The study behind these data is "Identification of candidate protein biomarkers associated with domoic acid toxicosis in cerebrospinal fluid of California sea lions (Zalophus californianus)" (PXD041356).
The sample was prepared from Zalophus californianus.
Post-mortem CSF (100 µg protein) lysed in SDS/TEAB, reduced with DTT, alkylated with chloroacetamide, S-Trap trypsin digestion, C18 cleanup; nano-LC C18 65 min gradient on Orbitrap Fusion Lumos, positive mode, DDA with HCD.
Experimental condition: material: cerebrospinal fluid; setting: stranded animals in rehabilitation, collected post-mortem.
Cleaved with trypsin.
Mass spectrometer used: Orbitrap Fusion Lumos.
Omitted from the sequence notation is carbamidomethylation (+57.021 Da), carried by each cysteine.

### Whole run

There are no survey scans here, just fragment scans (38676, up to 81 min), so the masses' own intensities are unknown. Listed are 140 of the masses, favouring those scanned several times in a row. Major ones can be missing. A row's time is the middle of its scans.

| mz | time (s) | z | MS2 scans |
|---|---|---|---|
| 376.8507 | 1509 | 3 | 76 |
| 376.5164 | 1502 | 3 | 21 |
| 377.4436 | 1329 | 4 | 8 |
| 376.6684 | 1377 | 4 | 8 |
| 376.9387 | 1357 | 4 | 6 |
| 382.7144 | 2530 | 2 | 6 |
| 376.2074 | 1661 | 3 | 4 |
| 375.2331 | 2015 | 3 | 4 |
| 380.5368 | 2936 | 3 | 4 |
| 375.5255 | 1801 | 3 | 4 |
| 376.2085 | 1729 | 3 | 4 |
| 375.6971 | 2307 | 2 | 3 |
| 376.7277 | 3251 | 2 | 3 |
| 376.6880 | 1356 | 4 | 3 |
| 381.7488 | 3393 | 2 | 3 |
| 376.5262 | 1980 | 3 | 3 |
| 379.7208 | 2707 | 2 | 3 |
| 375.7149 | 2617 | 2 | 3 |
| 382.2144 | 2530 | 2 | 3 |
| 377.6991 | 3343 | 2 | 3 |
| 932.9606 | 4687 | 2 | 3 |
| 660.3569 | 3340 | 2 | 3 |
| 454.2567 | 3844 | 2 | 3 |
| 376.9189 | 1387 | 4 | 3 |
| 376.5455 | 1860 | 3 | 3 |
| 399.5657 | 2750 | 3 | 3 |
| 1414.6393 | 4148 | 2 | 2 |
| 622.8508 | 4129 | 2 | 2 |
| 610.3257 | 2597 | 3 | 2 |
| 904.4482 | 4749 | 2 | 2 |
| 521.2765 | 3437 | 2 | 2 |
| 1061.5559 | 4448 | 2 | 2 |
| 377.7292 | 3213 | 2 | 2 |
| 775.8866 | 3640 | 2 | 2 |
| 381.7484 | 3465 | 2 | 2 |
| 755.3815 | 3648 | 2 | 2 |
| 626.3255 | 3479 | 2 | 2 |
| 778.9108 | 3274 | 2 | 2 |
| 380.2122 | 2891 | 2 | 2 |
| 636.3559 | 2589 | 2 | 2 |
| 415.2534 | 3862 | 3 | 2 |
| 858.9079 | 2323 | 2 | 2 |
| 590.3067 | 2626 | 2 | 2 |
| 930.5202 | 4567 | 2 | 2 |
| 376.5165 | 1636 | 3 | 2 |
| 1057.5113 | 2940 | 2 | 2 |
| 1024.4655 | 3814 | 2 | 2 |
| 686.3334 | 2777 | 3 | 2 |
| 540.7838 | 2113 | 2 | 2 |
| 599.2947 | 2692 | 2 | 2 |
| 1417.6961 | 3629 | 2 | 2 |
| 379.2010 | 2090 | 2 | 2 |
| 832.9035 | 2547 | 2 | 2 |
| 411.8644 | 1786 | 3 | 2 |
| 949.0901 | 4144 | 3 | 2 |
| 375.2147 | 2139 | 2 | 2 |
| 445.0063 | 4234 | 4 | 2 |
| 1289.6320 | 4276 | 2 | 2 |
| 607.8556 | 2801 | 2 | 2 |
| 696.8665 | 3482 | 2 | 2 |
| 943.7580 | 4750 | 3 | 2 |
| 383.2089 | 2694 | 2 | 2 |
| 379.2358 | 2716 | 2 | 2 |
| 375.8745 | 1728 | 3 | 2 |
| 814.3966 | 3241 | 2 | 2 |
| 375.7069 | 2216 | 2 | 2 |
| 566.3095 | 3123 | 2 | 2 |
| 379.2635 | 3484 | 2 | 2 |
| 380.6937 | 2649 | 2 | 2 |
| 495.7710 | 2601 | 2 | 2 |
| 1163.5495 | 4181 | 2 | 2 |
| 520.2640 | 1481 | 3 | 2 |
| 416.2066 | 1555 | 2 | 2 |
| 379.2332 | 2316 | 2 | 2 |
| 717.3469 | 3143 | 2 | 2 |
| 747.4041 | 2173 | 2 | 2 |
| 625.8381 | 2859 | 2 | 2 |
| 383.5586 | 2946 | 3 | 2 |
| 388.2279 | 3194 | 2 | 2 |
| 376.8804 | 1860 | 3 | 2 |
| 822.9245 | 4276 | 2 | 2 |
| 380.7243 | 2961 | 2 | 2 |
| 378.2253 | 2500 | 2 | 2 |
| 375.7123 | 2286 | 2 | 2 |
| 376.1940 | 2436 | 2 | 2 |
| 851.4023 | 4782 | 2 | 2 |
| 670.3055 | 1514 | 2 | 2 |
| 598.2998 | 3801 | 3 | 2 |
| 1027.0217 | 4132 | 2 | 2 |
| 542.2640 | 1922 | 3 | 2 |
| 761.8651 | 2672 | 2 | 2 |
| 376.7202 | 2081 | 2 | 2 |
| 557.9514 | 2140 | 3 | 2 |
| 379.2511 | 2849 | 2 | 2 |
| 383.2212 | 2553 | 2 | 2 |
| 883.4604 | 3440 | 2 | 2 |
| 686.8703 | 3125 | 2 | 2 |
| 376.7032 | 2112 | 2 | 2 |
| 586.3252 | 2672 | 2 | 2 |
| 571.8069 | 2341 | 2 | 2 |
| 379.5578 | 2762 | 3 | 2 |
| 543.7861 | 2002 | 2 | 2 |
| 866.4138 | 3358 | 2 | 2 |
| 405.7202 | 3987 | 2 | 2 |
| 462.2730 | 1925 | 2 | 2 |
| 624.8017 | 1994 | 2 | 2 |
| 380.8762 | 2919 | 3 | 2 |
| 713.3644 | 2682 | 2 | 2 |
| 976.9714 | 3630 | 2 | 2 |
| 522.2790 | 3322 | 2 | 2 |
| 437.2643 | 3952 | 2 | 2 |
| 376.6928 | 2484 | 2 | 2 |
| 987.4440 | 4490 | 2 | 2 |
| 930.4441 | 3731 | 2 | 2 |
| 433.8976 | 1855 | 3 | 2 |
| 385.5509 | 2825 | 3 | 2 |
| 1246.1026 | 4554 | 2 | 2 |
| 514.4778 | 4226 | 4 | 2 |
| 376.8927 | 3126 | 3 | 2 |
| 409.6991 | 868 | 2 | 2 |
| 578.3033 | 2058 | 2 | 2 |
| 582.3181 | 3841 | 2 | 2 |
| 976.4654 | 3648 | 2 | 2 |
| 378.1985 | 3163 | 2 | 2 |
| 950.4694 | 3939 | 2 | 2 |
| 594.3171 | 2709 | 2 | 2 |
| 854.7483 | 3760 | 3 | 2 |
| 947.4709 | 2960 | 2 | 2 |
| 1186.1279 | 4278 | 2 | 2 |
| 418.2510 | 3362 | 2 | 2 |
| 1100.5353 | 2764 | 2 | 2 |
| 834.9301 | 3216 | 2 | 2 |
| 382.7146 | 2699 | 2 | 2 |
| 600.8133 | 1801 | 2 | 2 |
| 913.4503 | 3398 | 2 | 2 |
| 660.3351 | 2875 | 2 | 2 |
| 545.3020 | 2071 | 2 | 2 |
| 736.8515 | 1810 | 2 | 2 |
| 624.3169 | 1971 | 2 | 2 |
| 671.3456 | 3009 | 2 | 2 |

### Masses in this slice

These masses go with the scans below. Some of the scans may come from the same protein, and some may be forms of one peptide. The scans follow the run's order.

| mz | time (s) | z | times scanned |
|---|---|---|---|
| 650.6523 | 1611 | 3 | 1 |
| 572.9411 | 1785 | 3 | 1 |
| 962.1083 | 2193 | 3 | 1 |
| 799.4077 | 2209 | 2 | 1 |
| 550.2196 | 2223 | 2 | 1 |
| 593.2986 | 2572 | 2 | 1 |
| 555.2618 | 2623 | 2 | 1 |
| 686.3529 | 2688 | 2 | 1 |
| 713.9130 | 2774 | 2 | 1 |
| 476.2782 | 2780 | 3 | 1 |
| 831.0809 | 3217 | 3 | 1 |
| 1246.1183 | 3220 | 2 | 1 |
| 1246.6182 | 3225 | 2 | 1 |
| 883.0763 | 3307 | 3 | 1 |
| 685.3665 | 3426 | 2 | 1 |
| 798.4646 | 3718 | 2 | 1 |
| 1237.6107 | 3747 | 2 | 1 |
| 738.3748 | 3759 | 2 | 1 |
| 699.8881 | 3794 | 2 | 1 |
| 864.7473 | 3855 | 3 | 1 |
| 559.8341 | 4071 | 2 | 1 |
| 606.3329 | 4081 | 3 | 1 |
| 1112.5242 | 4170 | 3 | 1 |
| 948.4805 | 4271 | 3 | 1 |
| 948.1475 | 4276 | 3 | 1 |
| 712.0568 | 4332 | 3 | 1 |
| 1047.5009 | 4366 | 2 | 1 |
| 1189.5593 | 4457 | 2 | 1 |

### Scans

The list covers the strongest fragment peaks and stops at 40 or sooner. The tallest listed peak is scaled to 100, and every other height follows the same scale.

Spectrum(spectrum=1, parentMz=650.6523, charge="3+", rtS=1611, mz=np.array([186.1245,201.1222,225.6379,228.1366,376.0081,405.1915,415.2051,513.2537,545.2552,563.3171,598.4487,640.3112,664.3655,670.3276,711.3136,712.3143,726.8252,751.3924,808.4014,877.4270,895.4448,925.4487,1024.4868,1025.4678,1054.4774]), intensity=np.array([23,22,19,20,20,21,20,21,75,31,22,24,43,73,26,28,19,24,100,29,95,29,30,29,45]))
Candidates:
  GNSRPGTPSAESGSTSSTLR as its M+1 isotope - 0.90
Source protein: Transcription initiation factor IIF subunit alpha (GTF2F1, A0A6J2CCG6)
Fragment annotation: 186.12 y3-H2O²⁺, 415.21 b4, 563.32 y5, 640.31 y13²⁺, 664.37 y6, 670.33 b7, 751.39 y7, 808.40 y8, 877.43 y9-H2O, 895.44 y9, 925.45 b10, 1024.49 y10, 1054.48 b11

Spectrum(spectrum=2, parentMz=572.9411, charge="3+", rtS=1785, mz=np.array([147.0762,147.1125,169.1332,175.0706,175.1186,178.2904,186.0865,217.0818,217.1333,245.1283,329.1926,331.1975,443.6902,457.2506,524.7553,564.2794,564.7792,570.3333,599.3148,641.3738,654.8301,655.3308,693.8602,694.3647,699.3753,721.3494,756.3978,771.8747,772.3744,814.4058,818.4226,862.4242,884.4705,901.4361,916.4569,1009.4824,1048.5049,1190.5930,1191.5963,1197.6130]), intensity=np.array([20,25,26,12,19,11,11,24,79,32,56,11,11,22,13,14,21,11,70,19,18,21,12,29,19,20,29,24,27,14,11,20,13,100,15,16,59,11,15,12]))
Candidates:
  SSTDEPSEKDALQPGR - 0.99
Source protein: Fructose-1,6-bisphosphatase 1 (FBP1, A0A6J2F450)
Fragment annotation: 147.08 a2, 175.07 b2, 175.12 y1, 329.19 y3, 457.25 y4, 570.33 y5, 599.31 y11²⁺, 641.37 y6, 654.83 y12-H2O²⁺, 655.33 y12-NH3²⁺, 721.35 y13²⁺, 756.40 y7, 771.87 y14²⁺, 772.37 y14²⁺ M+1, 1197.61 y11

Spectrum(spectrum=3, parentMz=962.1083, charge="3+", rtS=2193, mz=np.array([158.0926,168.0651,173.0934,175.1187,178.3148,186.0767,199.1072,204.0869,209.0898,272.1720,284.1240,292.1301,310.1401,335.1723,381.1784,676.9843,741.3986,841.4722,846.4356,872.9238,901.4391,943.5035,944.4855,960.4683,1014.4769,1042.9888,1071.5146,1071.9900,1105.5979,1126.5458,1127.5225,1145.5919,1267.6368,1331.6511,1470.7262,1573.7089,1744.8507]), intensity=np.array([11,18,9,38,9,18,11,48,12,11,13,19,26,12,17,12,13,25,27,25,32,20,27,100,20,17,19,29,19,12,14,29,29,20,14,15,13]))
Candidates:
  EPTASEQGGPEGPGSTAGEGKPTLSEEER - 0.90
Source protein: UBX domain-containing protein 1 (UBXN1, A0A6J2BSQ6)
Fragment annotation: 158.09 y1-NH3, 173.09 internal-TA, 175.12 y1, 199.11 a2, 209.09 b2-H2O, 284.12 internal-GPE, 310.14 b3-H2O, 381.18 b4-H2O, 872.92 y17²⁺, 901.44 y18²⁺, 960.47 y8, 1014.48 y20²⁺, 1042.99 y21²⁺, 1071.51 y22²⁺, 1126.55 y23-H2O²⁺, 1145.59 y10, 1331.65 y12, 1573.71 y15-NH3, 1744.85 y17

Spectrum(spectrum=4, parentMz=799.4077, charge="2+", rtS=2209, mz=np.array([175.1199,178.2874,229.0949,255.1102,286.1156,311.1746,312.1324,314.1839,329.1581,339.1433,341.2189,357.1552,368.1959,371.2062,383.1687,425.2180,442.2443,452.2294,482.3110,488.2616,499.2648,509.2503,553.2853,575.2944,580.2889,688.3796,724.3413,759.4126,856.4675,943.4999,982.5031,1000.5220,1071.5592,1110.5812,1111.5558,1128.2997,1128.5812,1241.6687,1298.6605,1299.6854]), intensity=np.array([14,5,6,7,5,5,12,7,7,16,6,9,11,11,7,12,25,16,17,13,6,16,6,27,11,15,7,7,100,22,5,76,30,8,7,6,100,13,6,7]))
Candidates:
  AGGGGGLGAGSPALSGGQAR - 0.99
Source protein: Ras-related protein Rab-12 (RAB12, A0A6J2BHD1)
Fragment annotation: 175.12 y1, 229.09 internal-GGGG, 329.16 a6, 339.14 b6-H2O, 357.16 b6, 452.23 b7-H2O, 488.26 y5, 509.25 b8-H2O, 575.29 y6, 580.29 b9-H2O, 688.38 y7, 724.34 b11-H2O, 759.41 y8, 856.47 y9, 943.50 y10, 982.50 y11-H2O, 1000.52 y11, 1071.56 y12, 1110.58 y13-H2O, 1111.56 y13-NH3, 1128.58 y13, 1241.67 y14

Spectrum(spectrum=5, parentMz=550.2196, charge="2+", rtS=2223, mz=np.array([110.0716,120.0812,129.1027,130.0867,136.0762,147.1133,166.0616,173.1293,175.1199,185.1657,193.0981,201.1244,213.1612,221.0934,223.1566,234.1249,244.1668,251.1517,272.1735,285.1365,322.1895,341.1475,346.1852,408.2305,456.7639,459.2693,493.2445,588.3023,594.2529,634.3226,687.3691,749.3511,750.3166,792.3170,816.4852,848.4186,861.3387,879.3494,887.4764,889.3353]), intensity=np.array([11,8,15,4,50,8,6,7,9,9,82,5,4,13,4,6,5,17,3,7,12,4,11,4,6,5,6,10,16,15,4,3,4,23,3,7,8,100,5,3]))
Candidates:
  GYSCPECAR - 0.90
Source protein: Zinc finger protein 580 (ZNF580, A0A6J2F5C0)
Fragment annotation: 136.08 immonium Y, 175.12 y1, 193.10 a2, 221.09 b2, 792.32 y6, 861.34 y7-H2O, 879.35 y7

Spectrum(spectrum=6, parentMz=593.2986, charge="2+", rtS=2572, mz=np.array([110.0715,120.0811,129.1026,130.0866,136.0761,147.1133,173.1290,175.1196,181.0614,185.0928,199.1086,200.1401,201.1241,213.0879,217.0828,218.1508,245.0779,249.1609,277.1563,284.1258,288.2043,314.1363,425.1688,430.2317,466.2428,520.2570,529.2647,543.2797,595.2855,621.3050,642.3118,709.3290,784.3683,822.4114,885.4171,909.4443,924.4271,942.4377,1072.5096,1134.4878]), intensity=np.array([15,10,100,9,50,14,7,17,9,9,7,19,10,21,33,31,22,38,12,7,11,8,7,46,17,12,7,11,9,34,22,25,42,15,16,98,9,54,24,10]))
Candidates:
  IYSLNEGYAR - 0.99
Source protein: Fructose-1,6-bisphosphatase 1 (FBP1, A0A6J2F450)
Fragment annotation: 136.08 immonium Y, 175.12 y1, 249.16 a2, 277.16 b2, 466.24 y4, 595.29 y5, 709.33 y6, 822.41 y7, 909.44 y8, 1072.51 y9

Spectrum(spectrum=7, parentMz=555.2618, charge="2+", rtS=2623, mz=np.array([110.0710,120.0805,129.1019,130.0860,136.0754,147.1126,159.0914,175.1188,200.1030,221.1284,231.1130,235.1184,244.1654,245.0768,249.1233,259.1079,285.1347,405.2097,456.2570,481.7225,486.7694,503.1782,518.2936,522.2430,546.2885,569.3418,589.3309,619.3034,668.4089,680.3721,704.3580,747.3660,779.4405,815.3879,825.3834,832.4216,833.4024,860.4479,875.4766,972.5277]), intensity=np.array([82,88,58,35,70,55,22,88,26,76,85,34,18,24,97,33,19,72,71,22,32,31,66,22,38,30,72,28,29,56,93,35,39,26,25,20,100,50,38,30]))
Candidates:
  EFEDALTER - 0.99
Source protein: Coiled-coil domain-containing protein 127 (CCDC127, A0A6J2DWE2)
Fragment annotation: 120.08 immonium F, 175.12 y1, 249.12 a2, 259.11 b2-H2O, 405.21 y3, 503.18 b4-H2O, 518.29 y4, 589.33 y5, 704.36 y6, 815.39 y7-H2O, 833.40 y7

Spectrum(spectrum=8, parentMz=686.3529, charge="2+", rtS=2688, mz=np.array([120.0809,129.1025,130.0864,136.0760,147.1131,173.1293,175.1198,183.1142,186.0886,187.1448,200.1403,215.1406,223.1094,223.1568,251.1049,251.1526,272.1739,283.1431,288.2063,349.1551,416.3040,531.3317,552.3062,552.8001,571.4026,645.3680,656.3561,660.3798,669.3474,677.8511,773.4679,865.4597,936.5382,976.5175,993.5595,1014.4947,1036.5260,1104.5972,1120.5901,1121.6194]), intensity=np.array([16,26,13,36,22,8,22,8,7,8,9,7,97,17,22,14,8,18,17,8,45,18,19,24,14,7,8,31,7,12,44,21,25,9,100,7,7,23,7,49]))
Candidates:
  SYQGYIEDLRK - 0.99
Source protein: Sodium/potassium-transporting ATPase subunit beta (ATP1B3, A0A6J2CDJ1)
Fragment annotation: 129.10 y1-H2O, 130.09 y1-NH3, 136.08 immonium Y, 147.11 y1, 223.11 a2, 251.10 b2, 349.16 internal-YQG, 416.30 y3, 531.33 y4, 552.31 y9-H2O²⁺, 552.80 y9-NH3²⁺, 660.38 y5, 677.85 precursor-NH3²⁺, 773.47 y6, 936.54 y7, 976.52 y8-NH3, 993.56 y8, 1104.60 y9-NH3, 1121.62 y9

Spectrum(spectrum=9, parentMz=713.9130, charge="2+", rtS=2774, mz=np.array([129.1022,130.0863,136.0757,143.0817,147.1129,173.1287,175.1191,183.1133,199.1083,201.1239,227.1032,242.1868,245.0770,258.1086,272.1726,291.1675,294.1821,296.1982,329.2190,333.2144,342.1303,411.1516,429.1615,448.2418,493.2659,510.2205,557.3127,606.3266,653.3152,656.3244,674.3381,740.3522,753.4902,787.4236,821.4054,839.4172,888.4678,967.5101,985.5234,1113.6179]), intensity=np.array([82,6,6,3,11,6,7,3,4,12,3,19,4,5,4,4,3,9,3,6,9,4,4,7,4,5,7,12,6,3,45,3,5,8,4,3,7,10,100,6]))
Candidates:
  LSLKPTLPEDSVK - 0.99
Source protein: Cadherin-2 (CDH2, A0A6J2BNT0)
Fragment annotation: 129.10 y1-H2O, 130.09 y1-NH3, 147.11 y1, 173.13 a2, 183.11 b2-H2O, 199.11 internal-PT, 201.12 b2, 227.10 internal-PE, 242.19 internal-LK, 245.08 internal-ED, 296.20 b3-H2O, 329.22 internal-SLK, 333.21 y3, 342.13 internal-PED, 429.16 internal-PEDS, 448.24 y4, 493.27 y9²⁺, 557.31 y10²⁺, 653.32 internal-PTLPED, 656.32 y6-H2O, 674.34 y6, 753.49 b7, 787.42 y7, 888.47 y8, 967.51 y9-H2O, 985.52 y9, 1113.62 y10

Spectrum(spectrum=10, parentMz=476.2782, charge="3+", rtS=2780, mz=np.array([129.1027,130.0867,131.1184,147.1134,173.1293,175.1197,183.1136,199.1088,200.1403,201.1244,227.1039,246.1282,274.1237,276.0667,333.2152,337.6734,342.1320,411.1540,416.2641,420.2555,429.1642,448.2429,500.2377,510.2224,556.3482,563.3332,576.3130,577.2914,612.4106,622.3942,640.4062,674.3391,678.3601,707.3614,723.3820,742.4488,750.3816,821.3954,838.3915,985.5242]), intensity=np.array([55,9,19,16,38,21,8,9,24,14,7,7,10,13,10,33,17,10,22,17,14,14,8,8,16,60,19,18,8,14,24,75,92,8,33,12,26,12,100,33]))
The same neutral mass as scan 9, at another charge and at about the same time. Recurring here: scan 9's b2, y1, y3, y4, y6 and y9.
Candidates:
  LSLKPTLPEDSVK - 0.99
Source protein: Cadherin-2 (CDH2, A0A6J2BNT0)
Fragment annotation: 129.10 y1-H2O, 130.09 y1-NH3, 147.11 y1, 173.13 a2, 183.11 b2-H2O, 201.12 b2, 333.22 y3, 337.67 y6²⁺, 342.13 internal-PED, 429.16 internal-PEDS, 448.24 y4, 577.29 y5, 612.41 a6, 622.39 b6-H2O, 640.41 b6, 674.34 y6, 985.52 y9

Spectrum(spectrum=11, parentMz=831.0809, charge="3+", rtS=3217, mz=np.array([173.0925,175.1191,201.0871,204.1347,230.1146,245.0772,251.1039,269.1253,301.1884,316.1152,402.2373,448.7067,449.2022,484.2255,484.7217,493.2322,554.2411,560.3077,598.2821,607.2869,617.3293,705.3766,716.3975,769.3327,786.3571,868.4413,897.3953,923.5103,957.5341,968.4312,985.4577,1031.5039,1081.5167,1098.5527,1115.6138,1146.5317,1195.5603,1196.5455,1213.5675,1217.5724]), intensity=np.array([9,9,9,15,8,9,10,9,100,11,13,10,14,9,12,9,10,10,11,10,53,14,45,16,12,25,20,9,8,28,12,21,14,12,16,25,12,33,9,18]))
Candidates:
  QGTFHSQQALDYGTQLVGGTTPGK - 0.99
Source protein: Succinate--CoA ligase [ADP/GDP-forming] subunit alpha, mitochondrial (SUCLG1, A0A6J2FEH1)
Fragment annotation: 204.13 y2, 230.11 internal-TQ, 269.13 b3-H2O, 301.19 y3, 402.24 y4, 448.71 b8-H2O²⁺, 449.20 b8-NH3²⁺, 484.23 b9-H2O²⁺, 484.72 b9-NH3²⁺, 493.23 b9²⁺, 554.24 b5-NH3, 560.31 y6, 598.28 b11-H2O²⁺, 607.29 b11²⁺, 617.33 y7, 716.40 y8, 769.33 b7-NH3, 786.36 b7, 897.40 b8-NH3, 957.53 y10, 968.43 b9-NH3, 985.46 b9, 1081.52 b10-NH3, 1115.61 y12, 1195.56 b11-H2O, 1196.55 b11-NH3, 1213.57 b11

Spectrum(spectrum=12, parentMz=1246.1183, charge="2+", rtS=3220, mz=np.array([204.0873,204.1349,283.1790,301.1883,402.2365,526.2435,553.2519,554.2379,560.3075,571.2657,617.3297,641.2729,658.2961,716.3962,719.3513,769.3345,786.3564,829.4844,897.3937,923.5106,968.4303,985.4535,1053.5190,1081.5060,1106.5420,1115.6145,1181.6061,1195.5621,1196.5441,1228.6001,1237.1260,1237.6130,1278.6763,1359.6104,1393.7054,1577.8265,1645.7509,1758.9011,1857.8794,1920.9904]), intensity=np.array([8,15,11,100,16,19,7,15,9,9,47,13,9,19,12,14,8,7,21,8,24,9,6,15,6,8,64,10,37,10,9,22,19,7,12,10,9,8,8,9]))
Same neutral mass as scan 11, at another charge and at about the same time. Recurring here: scan 11's b9, y2, y3, y4, y6, y7, y8 and y12.
Candidates:
  QGTFHSQQALDYGTQLVGGTTPGK - 0.99
Source protein: Succinate--CoA ligase [ADP/GDP-forming] subunit alpha, mitochondrial (SUCLG1, A0A6J2FEH1)
Fragment annotation: 204.13 y2, 283.18 y3-H2O, 301.19 y3, 402.24 y4, 553.25 b5-H2O, 554.24 b5-NH3, 560.31 y6, 571.27 b5, 617.33 y7, 641.27 b6-NH3, 658.30 b6, 716.40 y8, 769.33 b7-NH3, 786.36 b7, 829.48 y9, 897.39 b8-NH3, 968.43 b9-NH3, 985.45 b9, 1081.51 b10-NH3, 1115.61 y12, 1195.56 b11-H2O, 1196.54 b11-NH3, 1237.13 precursor-H2O²⁺, 1237.61 precursor-NH3²⁺, 1278.68 y13, 1359.61 b12-NH3, 1393.71 y14, 1577.83 y16, 1857.88 b17-NH3, 1920.99 y19

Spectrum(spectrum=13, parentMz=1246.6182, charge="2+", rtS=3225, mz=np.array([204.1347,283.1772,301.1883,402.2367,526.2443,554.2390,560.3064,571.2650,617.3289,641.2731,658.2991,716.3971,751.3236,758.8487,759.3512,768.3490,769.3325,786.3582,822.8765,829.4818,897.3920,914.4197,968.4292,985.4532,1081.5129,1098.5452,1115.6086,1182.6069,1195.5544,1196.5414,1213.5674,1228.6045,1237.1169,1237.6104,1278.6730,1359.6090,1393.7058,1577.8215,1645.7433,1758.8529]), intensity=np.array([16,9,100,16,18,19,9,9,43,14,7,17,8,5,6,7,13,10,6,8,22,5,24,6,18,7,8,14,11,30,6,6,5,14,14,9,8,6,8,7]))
Candidates:
  QGTFHSQQALDYGTQLVGGTTPGK as its M+1 isotope - 0.99
Source protein: Succinate--CoA ligase [ADP/GDP-forming] subunit alpha, mitochondrial (SUCLG1, A0A6J2FEH1)
Fragment annotation: 204.13 y2, 283.18 y3-H2O, 301.19 y3, 402.24 y4, 554.24 b5-NH3, 560.31 y6, 571.27 b5, 617.33 y7, 641.27 b6-NH3, 658.30 b6, 716.40 y8, 758.85 b14-H2O²⁺, 759.35 b14-H2O²⁺ M+1, 768.35 b7-H2O, 769.33 b7-NH3, 786.36 b7, 822.88 b15-H2O²⁺, 829.48 y9, 897.39 b8-NH3, 914.42 b8, 968.43 b9-NH3, 985.45 b9, 1081.51 b10-NH3, 1098.55 b10, 1115.61 y12, 1195.55 b11-H2O, 1196.54 b11-NH3, 1213.57 b11, 1237.12 precursor-H2O²⁺, 1237.61 precursor-NH3²⁺, 1278.67 y13, 1359.61 b12-NH3, 1393.71 y14, 1577.82 y16, 1645.74 b15-NH3

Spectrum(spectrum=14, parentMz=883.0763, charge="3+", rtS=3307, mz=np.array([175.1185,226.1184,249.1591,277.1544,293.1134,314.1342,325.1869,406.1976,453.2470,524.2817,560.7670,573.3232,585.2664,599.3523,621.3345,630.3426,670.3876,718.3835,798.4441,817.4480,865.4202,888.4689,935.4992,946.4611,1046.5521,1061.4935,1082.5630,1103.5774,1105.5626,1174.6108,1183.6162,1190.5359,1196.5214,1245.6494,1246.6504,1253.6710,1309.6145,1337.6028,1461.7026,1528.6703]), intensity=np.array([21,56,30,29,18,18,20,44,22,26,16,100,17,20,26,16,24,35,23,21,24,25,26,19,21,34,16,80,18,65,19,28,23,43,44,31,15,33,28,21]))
Candidates:
  ANDSDQGANAEIDYTFHQAPEVVR - 0.90
Source protein: Protocadherin-1 isoform X1 (PCDH1, A0A6J2E001)
Fragment annotation: 175.12 y1, 599.35 y5, 670.39 y6, 798.44 y7, 935.50 y8, 1082.56 y9, 1183.62 y10, 1461.70 y12
Probably mixed in: IYELAAGGTAVGTGLNTR [z=2] - 277.15 b2, 406.20 b3, 718.38 y7, 817.45 y8, 1046.55 b11, 1103.58 y12, 1174.61 y13, 1245.65 y14

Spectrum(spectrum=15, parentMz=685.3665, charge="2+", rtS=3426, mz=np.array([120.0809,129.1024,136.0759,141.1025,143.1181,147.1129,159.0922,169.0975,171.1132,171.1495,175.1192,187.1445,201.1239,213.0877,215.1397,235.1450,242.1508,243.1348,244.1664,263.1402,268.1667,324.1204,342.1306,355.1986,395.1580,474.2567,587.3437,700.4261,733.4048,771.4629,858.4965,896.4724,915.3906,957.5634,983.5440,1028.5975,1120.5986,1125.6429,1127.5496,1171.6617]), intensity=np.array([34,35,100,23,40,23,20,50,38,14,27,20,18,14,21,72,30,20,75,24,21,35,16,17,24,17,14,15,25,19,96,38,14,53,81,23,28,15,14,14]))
Candidates:
  EDPAVSALLTEPK - 0.99
Source protein: Glutathione S-transferase omega (GSTO1, A0A6J2D7R9)
Fragment annotation: 129.10 y1-H2O, 147.11 y1, 244.17 y2, 268.17 internal-PAV, 324.12 b3-H2O, 342.13 b3, 355.20 y3-H2O, 395.16 b4-H2O, 474.26 y4, 587.34 y5, 700.43 y6, 771.46 y7, 858.50 y8, 896.47 b9, 957.56 y9, 1028.60 y10

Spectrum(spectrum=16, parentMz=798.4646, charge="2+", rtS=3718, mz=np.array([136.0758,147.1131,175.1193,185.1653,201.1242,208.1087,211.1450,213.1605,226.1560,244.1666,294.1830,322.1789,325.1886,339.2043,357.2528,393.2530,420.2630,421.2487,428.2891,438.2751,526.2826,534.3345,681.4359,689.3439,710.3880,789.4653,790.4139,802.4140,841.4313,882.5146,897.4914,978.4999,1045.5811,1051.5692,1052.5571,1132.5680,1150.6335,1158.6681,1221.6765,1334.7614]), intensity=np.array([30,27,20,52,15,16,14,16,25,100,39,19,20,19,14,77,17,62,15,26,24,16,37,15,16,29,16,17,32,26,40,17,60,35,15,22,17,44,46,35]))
Candidates:
  QPLVIYSNPGVALPK - 0.99
Source protein: Carnitine O-acetyltransferase (CRAT, A0A6J2EPY6)
Fragment annotation: 136.08 immonium Y, 147.11 y1, 185.17 internal-LV-CO, 208.11 b2-H2O, 211.15 internal-PL, 213.16 internal-LV, 226.16 y2-H2O, 244.17 y2, 322.18 b3-NH3, 325.19 internal-PGVA, 339.20 b3, 357.25 y3, 420.26 b4-H2O, 421.25 b4-NH3, 428.29 y4, 438.28 b4, 534.33 b5-NH3, 681.44 y7, 789.47 precursor-H2O²⁺, 882.51 y9, 897.49 b8-H2O, 1045.58 y10, 1051.57 b10-H2O, 1052.56 b10-NH3, 1150.63 b11-H2O, 1158.67 y11, 1221.68 b12-H2O, 1334.76 b13-H2O

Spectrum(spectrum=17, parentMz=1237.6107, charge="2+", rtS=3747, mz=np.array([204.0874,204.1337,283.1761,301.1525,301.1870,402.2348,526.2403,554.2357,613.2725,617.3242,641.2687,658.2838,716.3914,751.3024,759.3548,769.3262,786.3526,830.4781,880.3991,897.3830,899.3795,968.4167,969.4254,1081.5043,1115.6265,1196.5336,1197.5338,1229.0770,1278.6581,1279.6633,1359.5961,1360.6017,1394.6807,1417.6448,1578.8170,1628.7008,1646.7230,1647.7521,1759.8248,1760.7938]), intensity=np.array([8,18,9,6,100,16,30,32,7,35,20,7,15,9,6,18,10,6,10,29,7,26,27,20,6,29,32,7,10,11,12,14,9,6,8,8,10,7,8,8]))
Against scan 11, the neutral mass is about 17.01 Da lighter. The peaks in common include that scan's y2, y3, y4, y7 and y8. Moved by the same mass: scan 11's b7 to 769.33, b11 to 1196.53.
Candidates:
  (-17.03)-QGTFHSQQALDYGTQLVGGTTPGK - 0.99
Source protein: Succinate--CoA ligase [ADP/GDP-forming] subunit alpha, mitochondrial (SUCLG1, A0A6J2FEH1)
Fragment annotation: 204.13 y2, 283.18 y3-H2O, 301.19 y3, 402.23 y4, 526.24 a5, 554.24 b5, 613.27 a6, 617.32 y7, 641.27 b6, 716.39 y8, 769.33 b7, 897.38 b8, 968.42 b9, 969.43 b9 M+1, 1081.50 b10, 1196.53 b11, 1197.53 b11 M+1, 1229.08 precursor-NH3²⁺, 1278.66 y13, 1279.66 y13 M+1, 1359.60 b12, 1360.60 b12 M+1, 1628.70 b15-NH3

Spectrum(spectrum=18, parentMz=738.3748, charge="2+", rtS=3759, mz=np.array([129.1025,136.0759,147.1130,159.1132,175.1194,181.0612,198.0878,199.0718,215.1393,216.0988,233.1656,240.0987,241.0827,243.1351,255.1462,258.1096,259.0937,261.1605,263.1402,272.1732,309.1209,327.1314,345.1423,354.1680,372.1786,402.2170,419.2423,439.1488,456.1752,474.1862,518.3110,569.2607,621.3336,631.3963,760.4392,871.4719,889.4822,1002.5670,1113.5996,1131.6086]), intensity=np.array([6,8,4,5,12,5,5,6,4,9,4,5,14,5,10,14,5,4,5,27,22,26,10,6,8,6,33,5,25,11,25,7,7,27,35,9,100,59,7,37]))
Candidates:
  ESQEIEEIVFPR - 0.99
Source protein: Cadherin-2 (CDH2, A0A6J2BNT0)
Fragment annotation: 175.12 y1, 198.09 internal-SQ-H2O, 199.07 b2-H2O, 215.14 internal-EI-CO, 216.10 internal-SQ, 240.10 internal-QE-H2O, 241.08 internal-EE-H2O, 243.14 internal-EI, 255.15 y2-NH3, 258.11 internal-QE, 259.09 internal-EE, 272.17 y2, 327.13 b3-H2O, 345.14 b3, 354.17 internal-EIE-H2O, 372.18 internal-EIE, 402.22 y3-NH3, 419.24 y3, 456.18 b4-H2O, 474.19 b4, 518.31 y4, 569.26 b5-H2O, 621.33 y10-H2O²⁺, 631.40 y5, 760.44 y6, 871.47 y7-H2O, 889.48 y7, 1002.57 y8, 1113.60 y9-H2O, 1131.61 y9

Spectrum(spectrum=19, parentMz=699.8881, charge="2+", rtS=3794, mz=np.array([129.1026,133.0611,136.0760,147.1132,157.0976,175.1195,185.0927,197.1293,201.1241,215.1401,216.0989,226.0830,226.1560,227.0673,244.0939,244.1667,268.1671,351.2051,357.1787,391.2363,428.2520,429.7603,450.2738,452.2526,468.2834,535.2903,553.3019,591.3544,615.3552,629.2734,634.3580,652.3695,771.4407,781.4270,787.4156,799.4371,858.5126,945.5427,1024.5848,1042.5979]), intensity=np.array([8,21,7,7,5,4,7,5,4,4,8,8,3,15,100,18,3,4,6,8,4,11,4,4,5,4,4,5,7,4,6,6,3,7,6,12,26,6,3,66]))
Candidates:
  DQIPSPGLTVFPK - 0.99
Source protein: Sodium/potassium-transporting ATPase subunit beta (ATP1B3, A0A6J2CDJ1)
Fragment annotation: 129.10 y1-H2O, 147.11 y1, 157.10 internal-PS-CO, 185.09 internal-PS, 197.13 internal-LT-H2O, 201.12 internal-TV, 215.14 internal-LT, 216.10 a2, 226.08 b2-H2O, 226.16 y2-H2O, 227.07 b2-NH3, 244.09 b2, 244.17 y2, 268.17 internal-PGL, 357.18 b3, 391.24 y3, 429.76 y8²⁺, 452.25 internal-PSPGL, 468.28 internal-PGLTV, 553.30 internal-PSPGLT, 591.35 y5, 615.36 internal-PGLTVF, 858.51 y8, 945.54 y9, 1024.58 y10-H2O, 1042.60 y10

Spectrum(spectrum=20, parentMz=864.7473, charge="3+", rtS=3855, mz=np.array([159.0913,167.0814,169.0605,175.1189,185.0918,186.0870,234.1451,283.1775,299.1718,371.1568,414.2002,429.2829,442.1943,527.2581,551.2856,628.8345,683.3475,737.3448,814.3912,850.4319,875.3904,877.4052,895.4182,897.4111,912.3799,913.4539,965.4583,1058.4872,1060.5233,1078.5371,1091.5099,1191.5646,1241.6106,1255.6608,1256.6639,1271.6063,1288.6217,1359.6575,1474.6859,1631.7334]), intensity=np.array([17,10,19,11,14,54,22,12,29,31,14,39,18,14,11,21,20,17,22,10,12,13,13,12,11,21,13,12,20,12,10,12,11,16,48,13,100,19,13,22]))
Candidates:
  GQLIYDSAITCEYLDEEYPGKK - 0.90
Source protein: Glutathione S-transferase omega (GSTO1, A0A6J2D7R9)
Fragment annotation: 169.06 b2-NH3, 186.09 b2, 283.18 internal-PGK, 299.17 b3, 429.28 y4, 850.43 y7, 965.46 y8, 1060.52 y9-H2O, 1078.54 y9, 1241.61 y10, 1631.73 y13

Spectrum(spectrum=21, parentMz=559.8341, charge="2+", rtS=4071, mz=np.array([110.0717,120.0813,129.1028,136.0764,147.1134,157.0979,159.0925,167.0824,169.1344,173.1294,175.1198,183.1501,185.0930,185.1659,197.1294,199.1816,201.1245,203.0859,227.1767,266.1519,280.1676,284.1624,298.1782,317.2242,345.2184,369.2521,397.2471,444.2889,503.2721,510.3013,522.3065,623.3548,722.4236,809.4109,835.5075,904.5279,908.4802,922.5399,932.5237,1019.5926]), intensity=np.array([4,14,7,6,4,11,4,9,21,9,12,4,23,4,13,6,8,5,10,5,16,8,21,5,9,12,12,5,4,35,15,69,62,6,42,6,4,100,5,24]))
Candidates:
  VPSLVTSFLR - 0.99
Source protein: Glutathione S-transferase omega (GSTO1, A0A6J2D7R9)
Fragment annotation: 120.08 immonium F, 157.10 internal-PS-CO, 167.08 internal-PS-H2O, 169.13 a2, 173.13 internal-SL-CO, 175.12 y1, 185.09 internal-PS, 197.13 b2, 201.12 internal-SL, 266.15 b3-H2O, 280.17 internal-PSL-H2O, 284.16 b3, 298.18 internal-PSL, 369.25 a4, 397.25 b4, 510.30 y9²⁺, 522.31 y4, 623.35 y5, 722.42 y6, 835.51 y7, 904.53 y8-H2O, 922.54 y8, 1019.59 y9

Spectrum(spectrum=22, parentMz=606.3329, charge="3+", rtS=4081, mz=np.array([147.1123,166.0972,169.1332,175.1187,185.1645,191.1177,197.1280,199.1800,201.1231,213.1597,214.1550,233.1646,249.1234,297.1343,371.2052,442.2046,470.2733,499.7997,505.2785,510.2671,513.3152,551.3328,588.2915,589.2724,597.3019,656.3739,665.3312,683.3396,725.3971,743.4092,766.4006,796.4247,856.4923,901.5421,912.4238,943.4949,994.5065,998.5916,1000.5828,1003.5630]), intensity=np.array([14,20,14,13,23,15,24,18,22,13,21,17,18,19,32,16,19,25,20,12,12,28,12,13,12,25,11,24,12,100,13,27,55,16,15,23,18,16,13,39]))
Candidates:
  QLLSDGSLFISSVVHSK - 0.90
Source protein: Neogenin (NEO1, A0A6J2B787)
Fragment annotation: 147.11 y1, 201.12 internal-LS, 214.16 a2, 371.21 y3, 470.27 y4, 551.33 y5-H2O, 656.37 y6, 683.34 b7-H2O, 725.40 y7-H2O, 743.41 y7, 796.42 b8-H2O, 856.49 y8, 943.49 b9-H2O, 1003.56 y9

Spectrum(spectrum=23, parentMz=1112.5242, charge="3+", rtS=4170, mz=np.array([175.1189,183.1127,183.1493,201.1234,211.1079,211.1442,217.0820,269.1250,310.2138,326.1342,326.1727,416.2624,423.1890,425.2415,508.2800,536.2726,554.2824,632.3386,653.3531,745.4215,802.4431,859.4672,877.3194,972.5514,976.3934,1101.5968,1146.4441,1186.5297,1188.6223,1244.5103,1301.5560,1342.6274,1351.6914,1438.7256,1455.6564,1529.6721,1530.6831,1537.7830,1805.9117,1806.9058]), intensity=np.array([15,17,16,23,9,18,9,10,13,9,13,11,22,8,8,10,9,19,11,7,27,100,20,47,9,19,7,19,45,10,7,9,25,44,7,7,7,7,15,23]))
Candidates:
  EVDPLVYNMSHEDPGNVSYSEIGGLSEQIR as its M+1 isotope - 0.80
  EVDPLVYNMSHEDPGN(+0.98)VSYSEIGGLSEQIR - 0.05
Source protein: 26S proteasome regulatory subunit 10B (PSMC6, A0A6J2BFJ7)
Fragment annotation (best match): 175.12 y1, 183.15 internal-PL-CO, 201.12 a2, 211.11 b2-H2O, 211.14 internal-PL, 217.08 internal-SE, 269.13 internal-PGN, 310.21 internal-PLV, 326.13 b3-H2O, 326.17 internal-DPL, 416.26 y3, 423.19 b4-H2O, 425.24 internal-VDPL, 536.27 b5-H2O, 554.28 b5, 632.34 y5, 653.35 b6, 745.42 y6, 802.44 y7, 859.47 y8, 972.55 y9, 1101.60 y10, 1188.62 y11, 1351.69 y12, 1438.73 y13, 1529.67 b13, 1530.68 b13 M+1, 1537.78 y14, 1805.91 y17, 1806.91 y17 M+1

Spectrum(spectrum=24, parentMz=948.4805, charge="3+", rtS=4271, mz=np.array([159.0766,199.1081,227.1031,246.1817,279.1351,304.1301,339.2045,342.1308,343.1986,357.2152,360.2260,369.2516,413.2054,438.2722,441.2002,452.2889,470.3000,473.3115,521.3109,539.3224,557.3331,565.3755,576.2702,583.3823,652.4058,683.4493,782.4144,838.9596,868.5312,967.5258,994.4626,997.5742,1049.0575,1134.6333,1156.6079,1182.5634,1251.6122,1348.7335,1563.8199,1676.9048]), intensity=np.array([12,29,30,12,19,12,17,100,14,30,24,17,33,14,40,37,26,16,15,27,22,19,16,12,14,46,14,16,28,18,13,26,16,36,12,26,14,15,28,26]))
Candidates:
  TGFPEDVYSAVLSQDVHEGQPLLNVK as its M+1 isotope - 0.99
Source protein: Cadherin-2 (CDH2, A0A6J2BNT0)
Fragment annotation: 159.08 b2, 246.18 y2, 339.20 internal-QPL, 342.13 internal-PED, 343.20 y3-NH3, 360.23 y3, 438.27 internal-PLLN, 441.20 internal-PEDV, 452.29 internal-QPLL, 473.31 y4, 683.45 y6, 782.41 y14²⁺, 838.96 y15²⁺, 868.53 y8, 967.53 y18²⁺, 997.57 y9, 1049.06 y19²⁺, 1134.63 y10, 1348.73 y12, 1563.82 y14, 1676.90 y15

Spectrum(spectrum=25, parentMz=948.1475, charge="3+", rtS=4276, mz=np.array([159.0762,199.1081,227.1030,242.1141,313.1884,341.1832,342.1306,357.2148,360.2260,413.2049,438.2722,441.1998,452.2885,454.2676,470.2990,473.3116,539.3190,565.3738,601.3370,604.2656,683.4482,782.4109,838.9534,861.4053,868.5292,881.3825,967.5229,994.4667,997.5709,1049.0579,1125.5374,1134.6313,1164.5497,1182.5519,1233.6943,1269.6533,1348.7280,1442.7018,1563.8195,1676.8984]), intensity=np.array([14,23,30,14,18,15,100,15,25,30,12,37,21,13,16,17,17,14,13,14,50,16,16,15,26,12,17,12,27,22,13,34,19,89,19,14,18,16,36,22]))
Candidates:
  TGFPEDVYSAVLSQDVHEGQPLLNVK - 0.99
Source protein: Cadherin-2 (CDH2, A0A6J2BNT0)
Fragment annotation: 159.08 b2, 342.13 internal-PED, 360.23 y3, 438.27 internal-PLLN, 441.20 internal-PEDV, 452.29 internal-QPLL, 473.31 y4, 604.27 internal-PEDVY, 683.45 y6, 782.41 y14²⁺, 838.95 y15²⁺, 868.53 y8, 967.52 y18²⁺, 997.57 y9, 1049.06 y19²⁺, 1134.63 y10, 1233.69 y11, 1348.73 y12, 1563.82 y14, 1676.90 y15

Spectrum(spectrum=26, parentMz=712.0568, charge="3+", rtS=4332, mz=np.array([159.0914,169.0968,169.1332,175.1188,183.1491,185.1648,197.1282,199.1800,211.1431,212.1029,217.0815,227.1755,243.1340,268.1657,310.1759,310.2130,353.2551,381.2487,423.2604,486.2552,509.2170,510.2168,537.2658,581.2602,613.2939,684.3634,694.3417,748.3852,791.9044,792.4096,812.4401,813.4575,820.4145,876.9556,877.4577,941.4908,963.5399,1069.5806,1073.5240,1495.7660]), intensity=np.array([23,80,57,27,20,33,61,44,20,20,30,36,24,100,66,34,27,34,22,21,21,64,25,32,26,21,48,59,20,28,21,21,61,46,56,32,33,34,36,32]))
Candidates:
  APVILGSPDDVKEFLEIYK as its M+1 isotope - 0.99
Source protein: Fructose-1,6-bisphosphatase 1 (FBP1, A0A6J2F450)
Fragment annotation: 169.10 b2, 169.13 internal-PV-CO, 197.13 internal-PV, 199.18 internal-IL-CO, 227.18 internal-IL, 243.13 internal-LE, 268.17 b3, 310.18 y2, 310.21 internal-PVI, 353.26 a4, 381.25 b4, 423.26 y3, 748.39 y12²⁺, 791.90 y13²⁺, 792.41 y13²⁺ M+1, 820.41 y14²⁺, 876.96 y15²⁺, 877.46 y15²⁺ M+1, 941.49 y7, 1069.58 y8, 1495.77 y12

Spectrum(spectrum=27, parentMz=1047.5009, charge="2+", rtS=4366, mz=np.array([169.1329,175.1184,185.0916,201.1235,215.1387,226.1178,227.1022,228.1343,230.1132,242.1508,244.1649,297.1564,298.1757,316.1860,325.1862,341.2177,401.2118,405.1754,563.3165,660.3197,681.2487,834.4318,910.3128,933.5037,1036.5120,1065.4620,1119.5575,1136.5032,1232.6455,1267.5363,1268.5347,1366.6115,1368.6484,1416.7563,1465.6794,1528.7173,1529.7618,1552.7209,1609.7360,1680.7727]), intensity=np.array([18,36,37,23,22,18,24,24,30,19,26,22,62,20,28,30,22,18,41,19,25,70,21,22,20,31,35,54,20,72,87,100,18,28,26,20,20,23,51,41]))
Candidates: no confident match

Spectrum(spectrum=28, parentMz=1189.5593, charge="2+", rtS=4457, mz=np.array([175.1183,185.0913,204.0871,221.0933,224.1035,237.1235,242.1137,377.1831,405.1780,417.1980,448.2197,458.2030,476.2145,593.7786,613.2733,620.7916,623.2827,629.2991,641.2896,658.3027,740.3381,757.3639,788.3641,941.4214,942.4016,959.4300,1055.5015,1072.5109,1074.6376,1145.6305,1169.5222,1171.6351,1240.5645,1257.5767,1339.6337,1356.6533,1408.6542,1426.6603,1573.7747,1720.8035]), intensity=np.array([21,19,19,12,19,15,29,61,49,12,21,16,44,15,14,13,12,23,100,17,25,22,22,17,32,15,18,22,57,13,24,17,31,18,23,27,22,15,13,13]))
Candidates:
  QSFTGHVSDINAVSFFPSGYAF - 0.90
Source protein: Guanine nucleotide-binding protein subunit beta-4 (GNB4, A0A6J2CBS6)
Fragment annotation: 185.09 internal-PS, 221.09 internal-GY, 224.10 internal-PSG-H2O, 237.12 y2, 242.11 internal-PSG, 405.18 internal-PSGY, 476.21 internal-PSGYA, 593.78 b11²⁺, 620.79 b12-NH3²⁺, 623.28 y6-H2O, 629.30 b12²⁺, 641.29 y6, 658.30 b6, 740.34 b7-NH3, 757.36 b7, 788.36 y7, 941.42 b9-H2O, 942.40 b9-NH3, 959.43 b9, 1072.51 b10, 1169.52 b11-NH3, 1240.56 b12-NH3, 1257.58 b12, 1339.63 b13-NH3, 1356.65 b13, 1426.66 b14-NH3, 1720.80 y16

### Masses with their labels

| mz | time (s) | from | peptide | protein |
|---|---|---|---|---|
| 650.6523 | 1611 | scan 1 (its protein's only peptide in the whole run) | GNSRPGTPSAESGSTSSTLR as its M+1 isotope | GTF2F1 (rests on one peptide) |
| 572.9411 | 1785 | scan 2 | SSTDEPSEKDALQPGR | FBP1 |
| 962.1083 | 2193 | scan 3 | EPTASEQGGPEGPGSTAGEGKPTLSEEER | UBXN1 |
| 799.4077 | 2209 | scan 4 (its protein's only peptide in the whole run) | AGGGGGLGAGSPALSGGQAR | RAB12 (rests on one peptide) |
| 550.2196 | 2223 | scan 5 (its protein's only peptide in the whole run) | GYSCPECAR | ZNF580 (rests on one peptide) |
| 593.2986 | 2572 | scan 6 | IYSLNEGYAR | FBP1 |
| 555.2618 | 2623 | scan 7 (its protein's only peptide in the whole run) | EFEDALTER | CCDC127 (rests on one peptide) |
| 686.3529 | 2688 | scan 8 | SYQGYIEDLRK | ATP1B3 |
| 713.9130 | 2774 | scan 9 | LSLKPTLPEDSVK | CDH2 |
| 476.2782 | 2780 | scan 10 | LSLKPTLPEDSVK | CDH2 |
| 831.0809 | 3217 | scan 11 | QGTFHSQQALDYGTQLVGGTTPGK | SUCLG1 |
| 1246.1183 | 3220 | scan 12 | QGTFHSQQALDYGTQLVGGTTPGK | SUCLG1 |
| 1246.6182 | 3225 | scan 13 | QGTFHSQQALDYGTQLVGGTTPGK as its M+1 isotope | SUCLG1 |
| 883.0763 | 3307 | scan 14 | ANDSDQGANAEIDYTFHQAPEVVR | PCDH1 |
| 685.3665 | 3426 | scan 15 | EDPAVSALLTEPK | GSTO1 |
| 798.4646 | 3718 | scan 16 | QPLVIYSNPGVALPK | CRAT |
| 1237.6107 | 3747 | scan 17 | (-17.03)-QGTFHSQQALDYGTQLVGGTTPGK | SUCLG1 |
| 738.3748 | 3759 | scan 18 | ESQEIEEIVFPR | CDH2 |
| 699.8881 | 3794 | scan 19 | DQIPSPGLTVFPK | ATP1B3 |
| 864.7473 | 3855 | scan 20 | GQLIYDSAITCEYLDEEYPGKK | GSTO1 |
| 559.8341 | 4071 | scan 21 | VPSLVTSFLR | GSTO1 |
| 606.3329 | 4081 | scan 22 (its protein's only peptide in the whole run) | QLLSDGSLFISSVVHSK | NEO1 (rests on one peptide) |
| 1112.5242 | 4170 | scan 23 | EVDPLVYNMSHEDPGNVSYSEIGGLSEQIR as its M+1 isotope (uncertain) | PSMC6 |
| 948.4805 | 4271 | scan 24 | TGFPEDVYSAVLSQDVHEGQPLLNVK as its M+1 isotope | CDH2 |
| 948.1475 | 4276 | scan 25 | TGFPEDVYSAVLSQDVHEGQPLLNVK | CDH2 |
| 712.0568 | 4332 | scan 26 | APVILGSPDDVKEFLEIYK as its M+1 isotope | FBP1 |
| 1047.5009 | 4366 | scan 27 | unknown | - |
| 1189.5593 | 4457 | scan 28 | QSFTGHVSDINAVSFFPSGYAF | GNB4 |

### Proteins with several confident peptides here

- Scans 2, 6 and 26: 3 peptides of Fructose-1,6-bisphosphatase 1 (FBP1, A0A6J2F450). These scans cover residues 143-158, 209-218 and 315-333 of its 338 residues.
- Scans 8 and 19: 2 peptides of Sodium/potassium-transporting ATPase subunit beta (ATP1B3, A0A6J2CDJ1). These scans cover residues 87-99 and 115-125 of its 293 residues.
- Scans 9, 10, 18, 24 and 25: 3 peptides of Cadherin-2 (CDH2, A0A6J2BNT0). These scans cover residues 34-59 and 121-145 of its 906 residues.
- Scans 15, 20 and 21: 3 peptides of Glutathione S-transferase omega (GSTO1, A0A6J2D7R9). These scans cover residues 80-101, 123-132 and 208-220 of its 241 residues.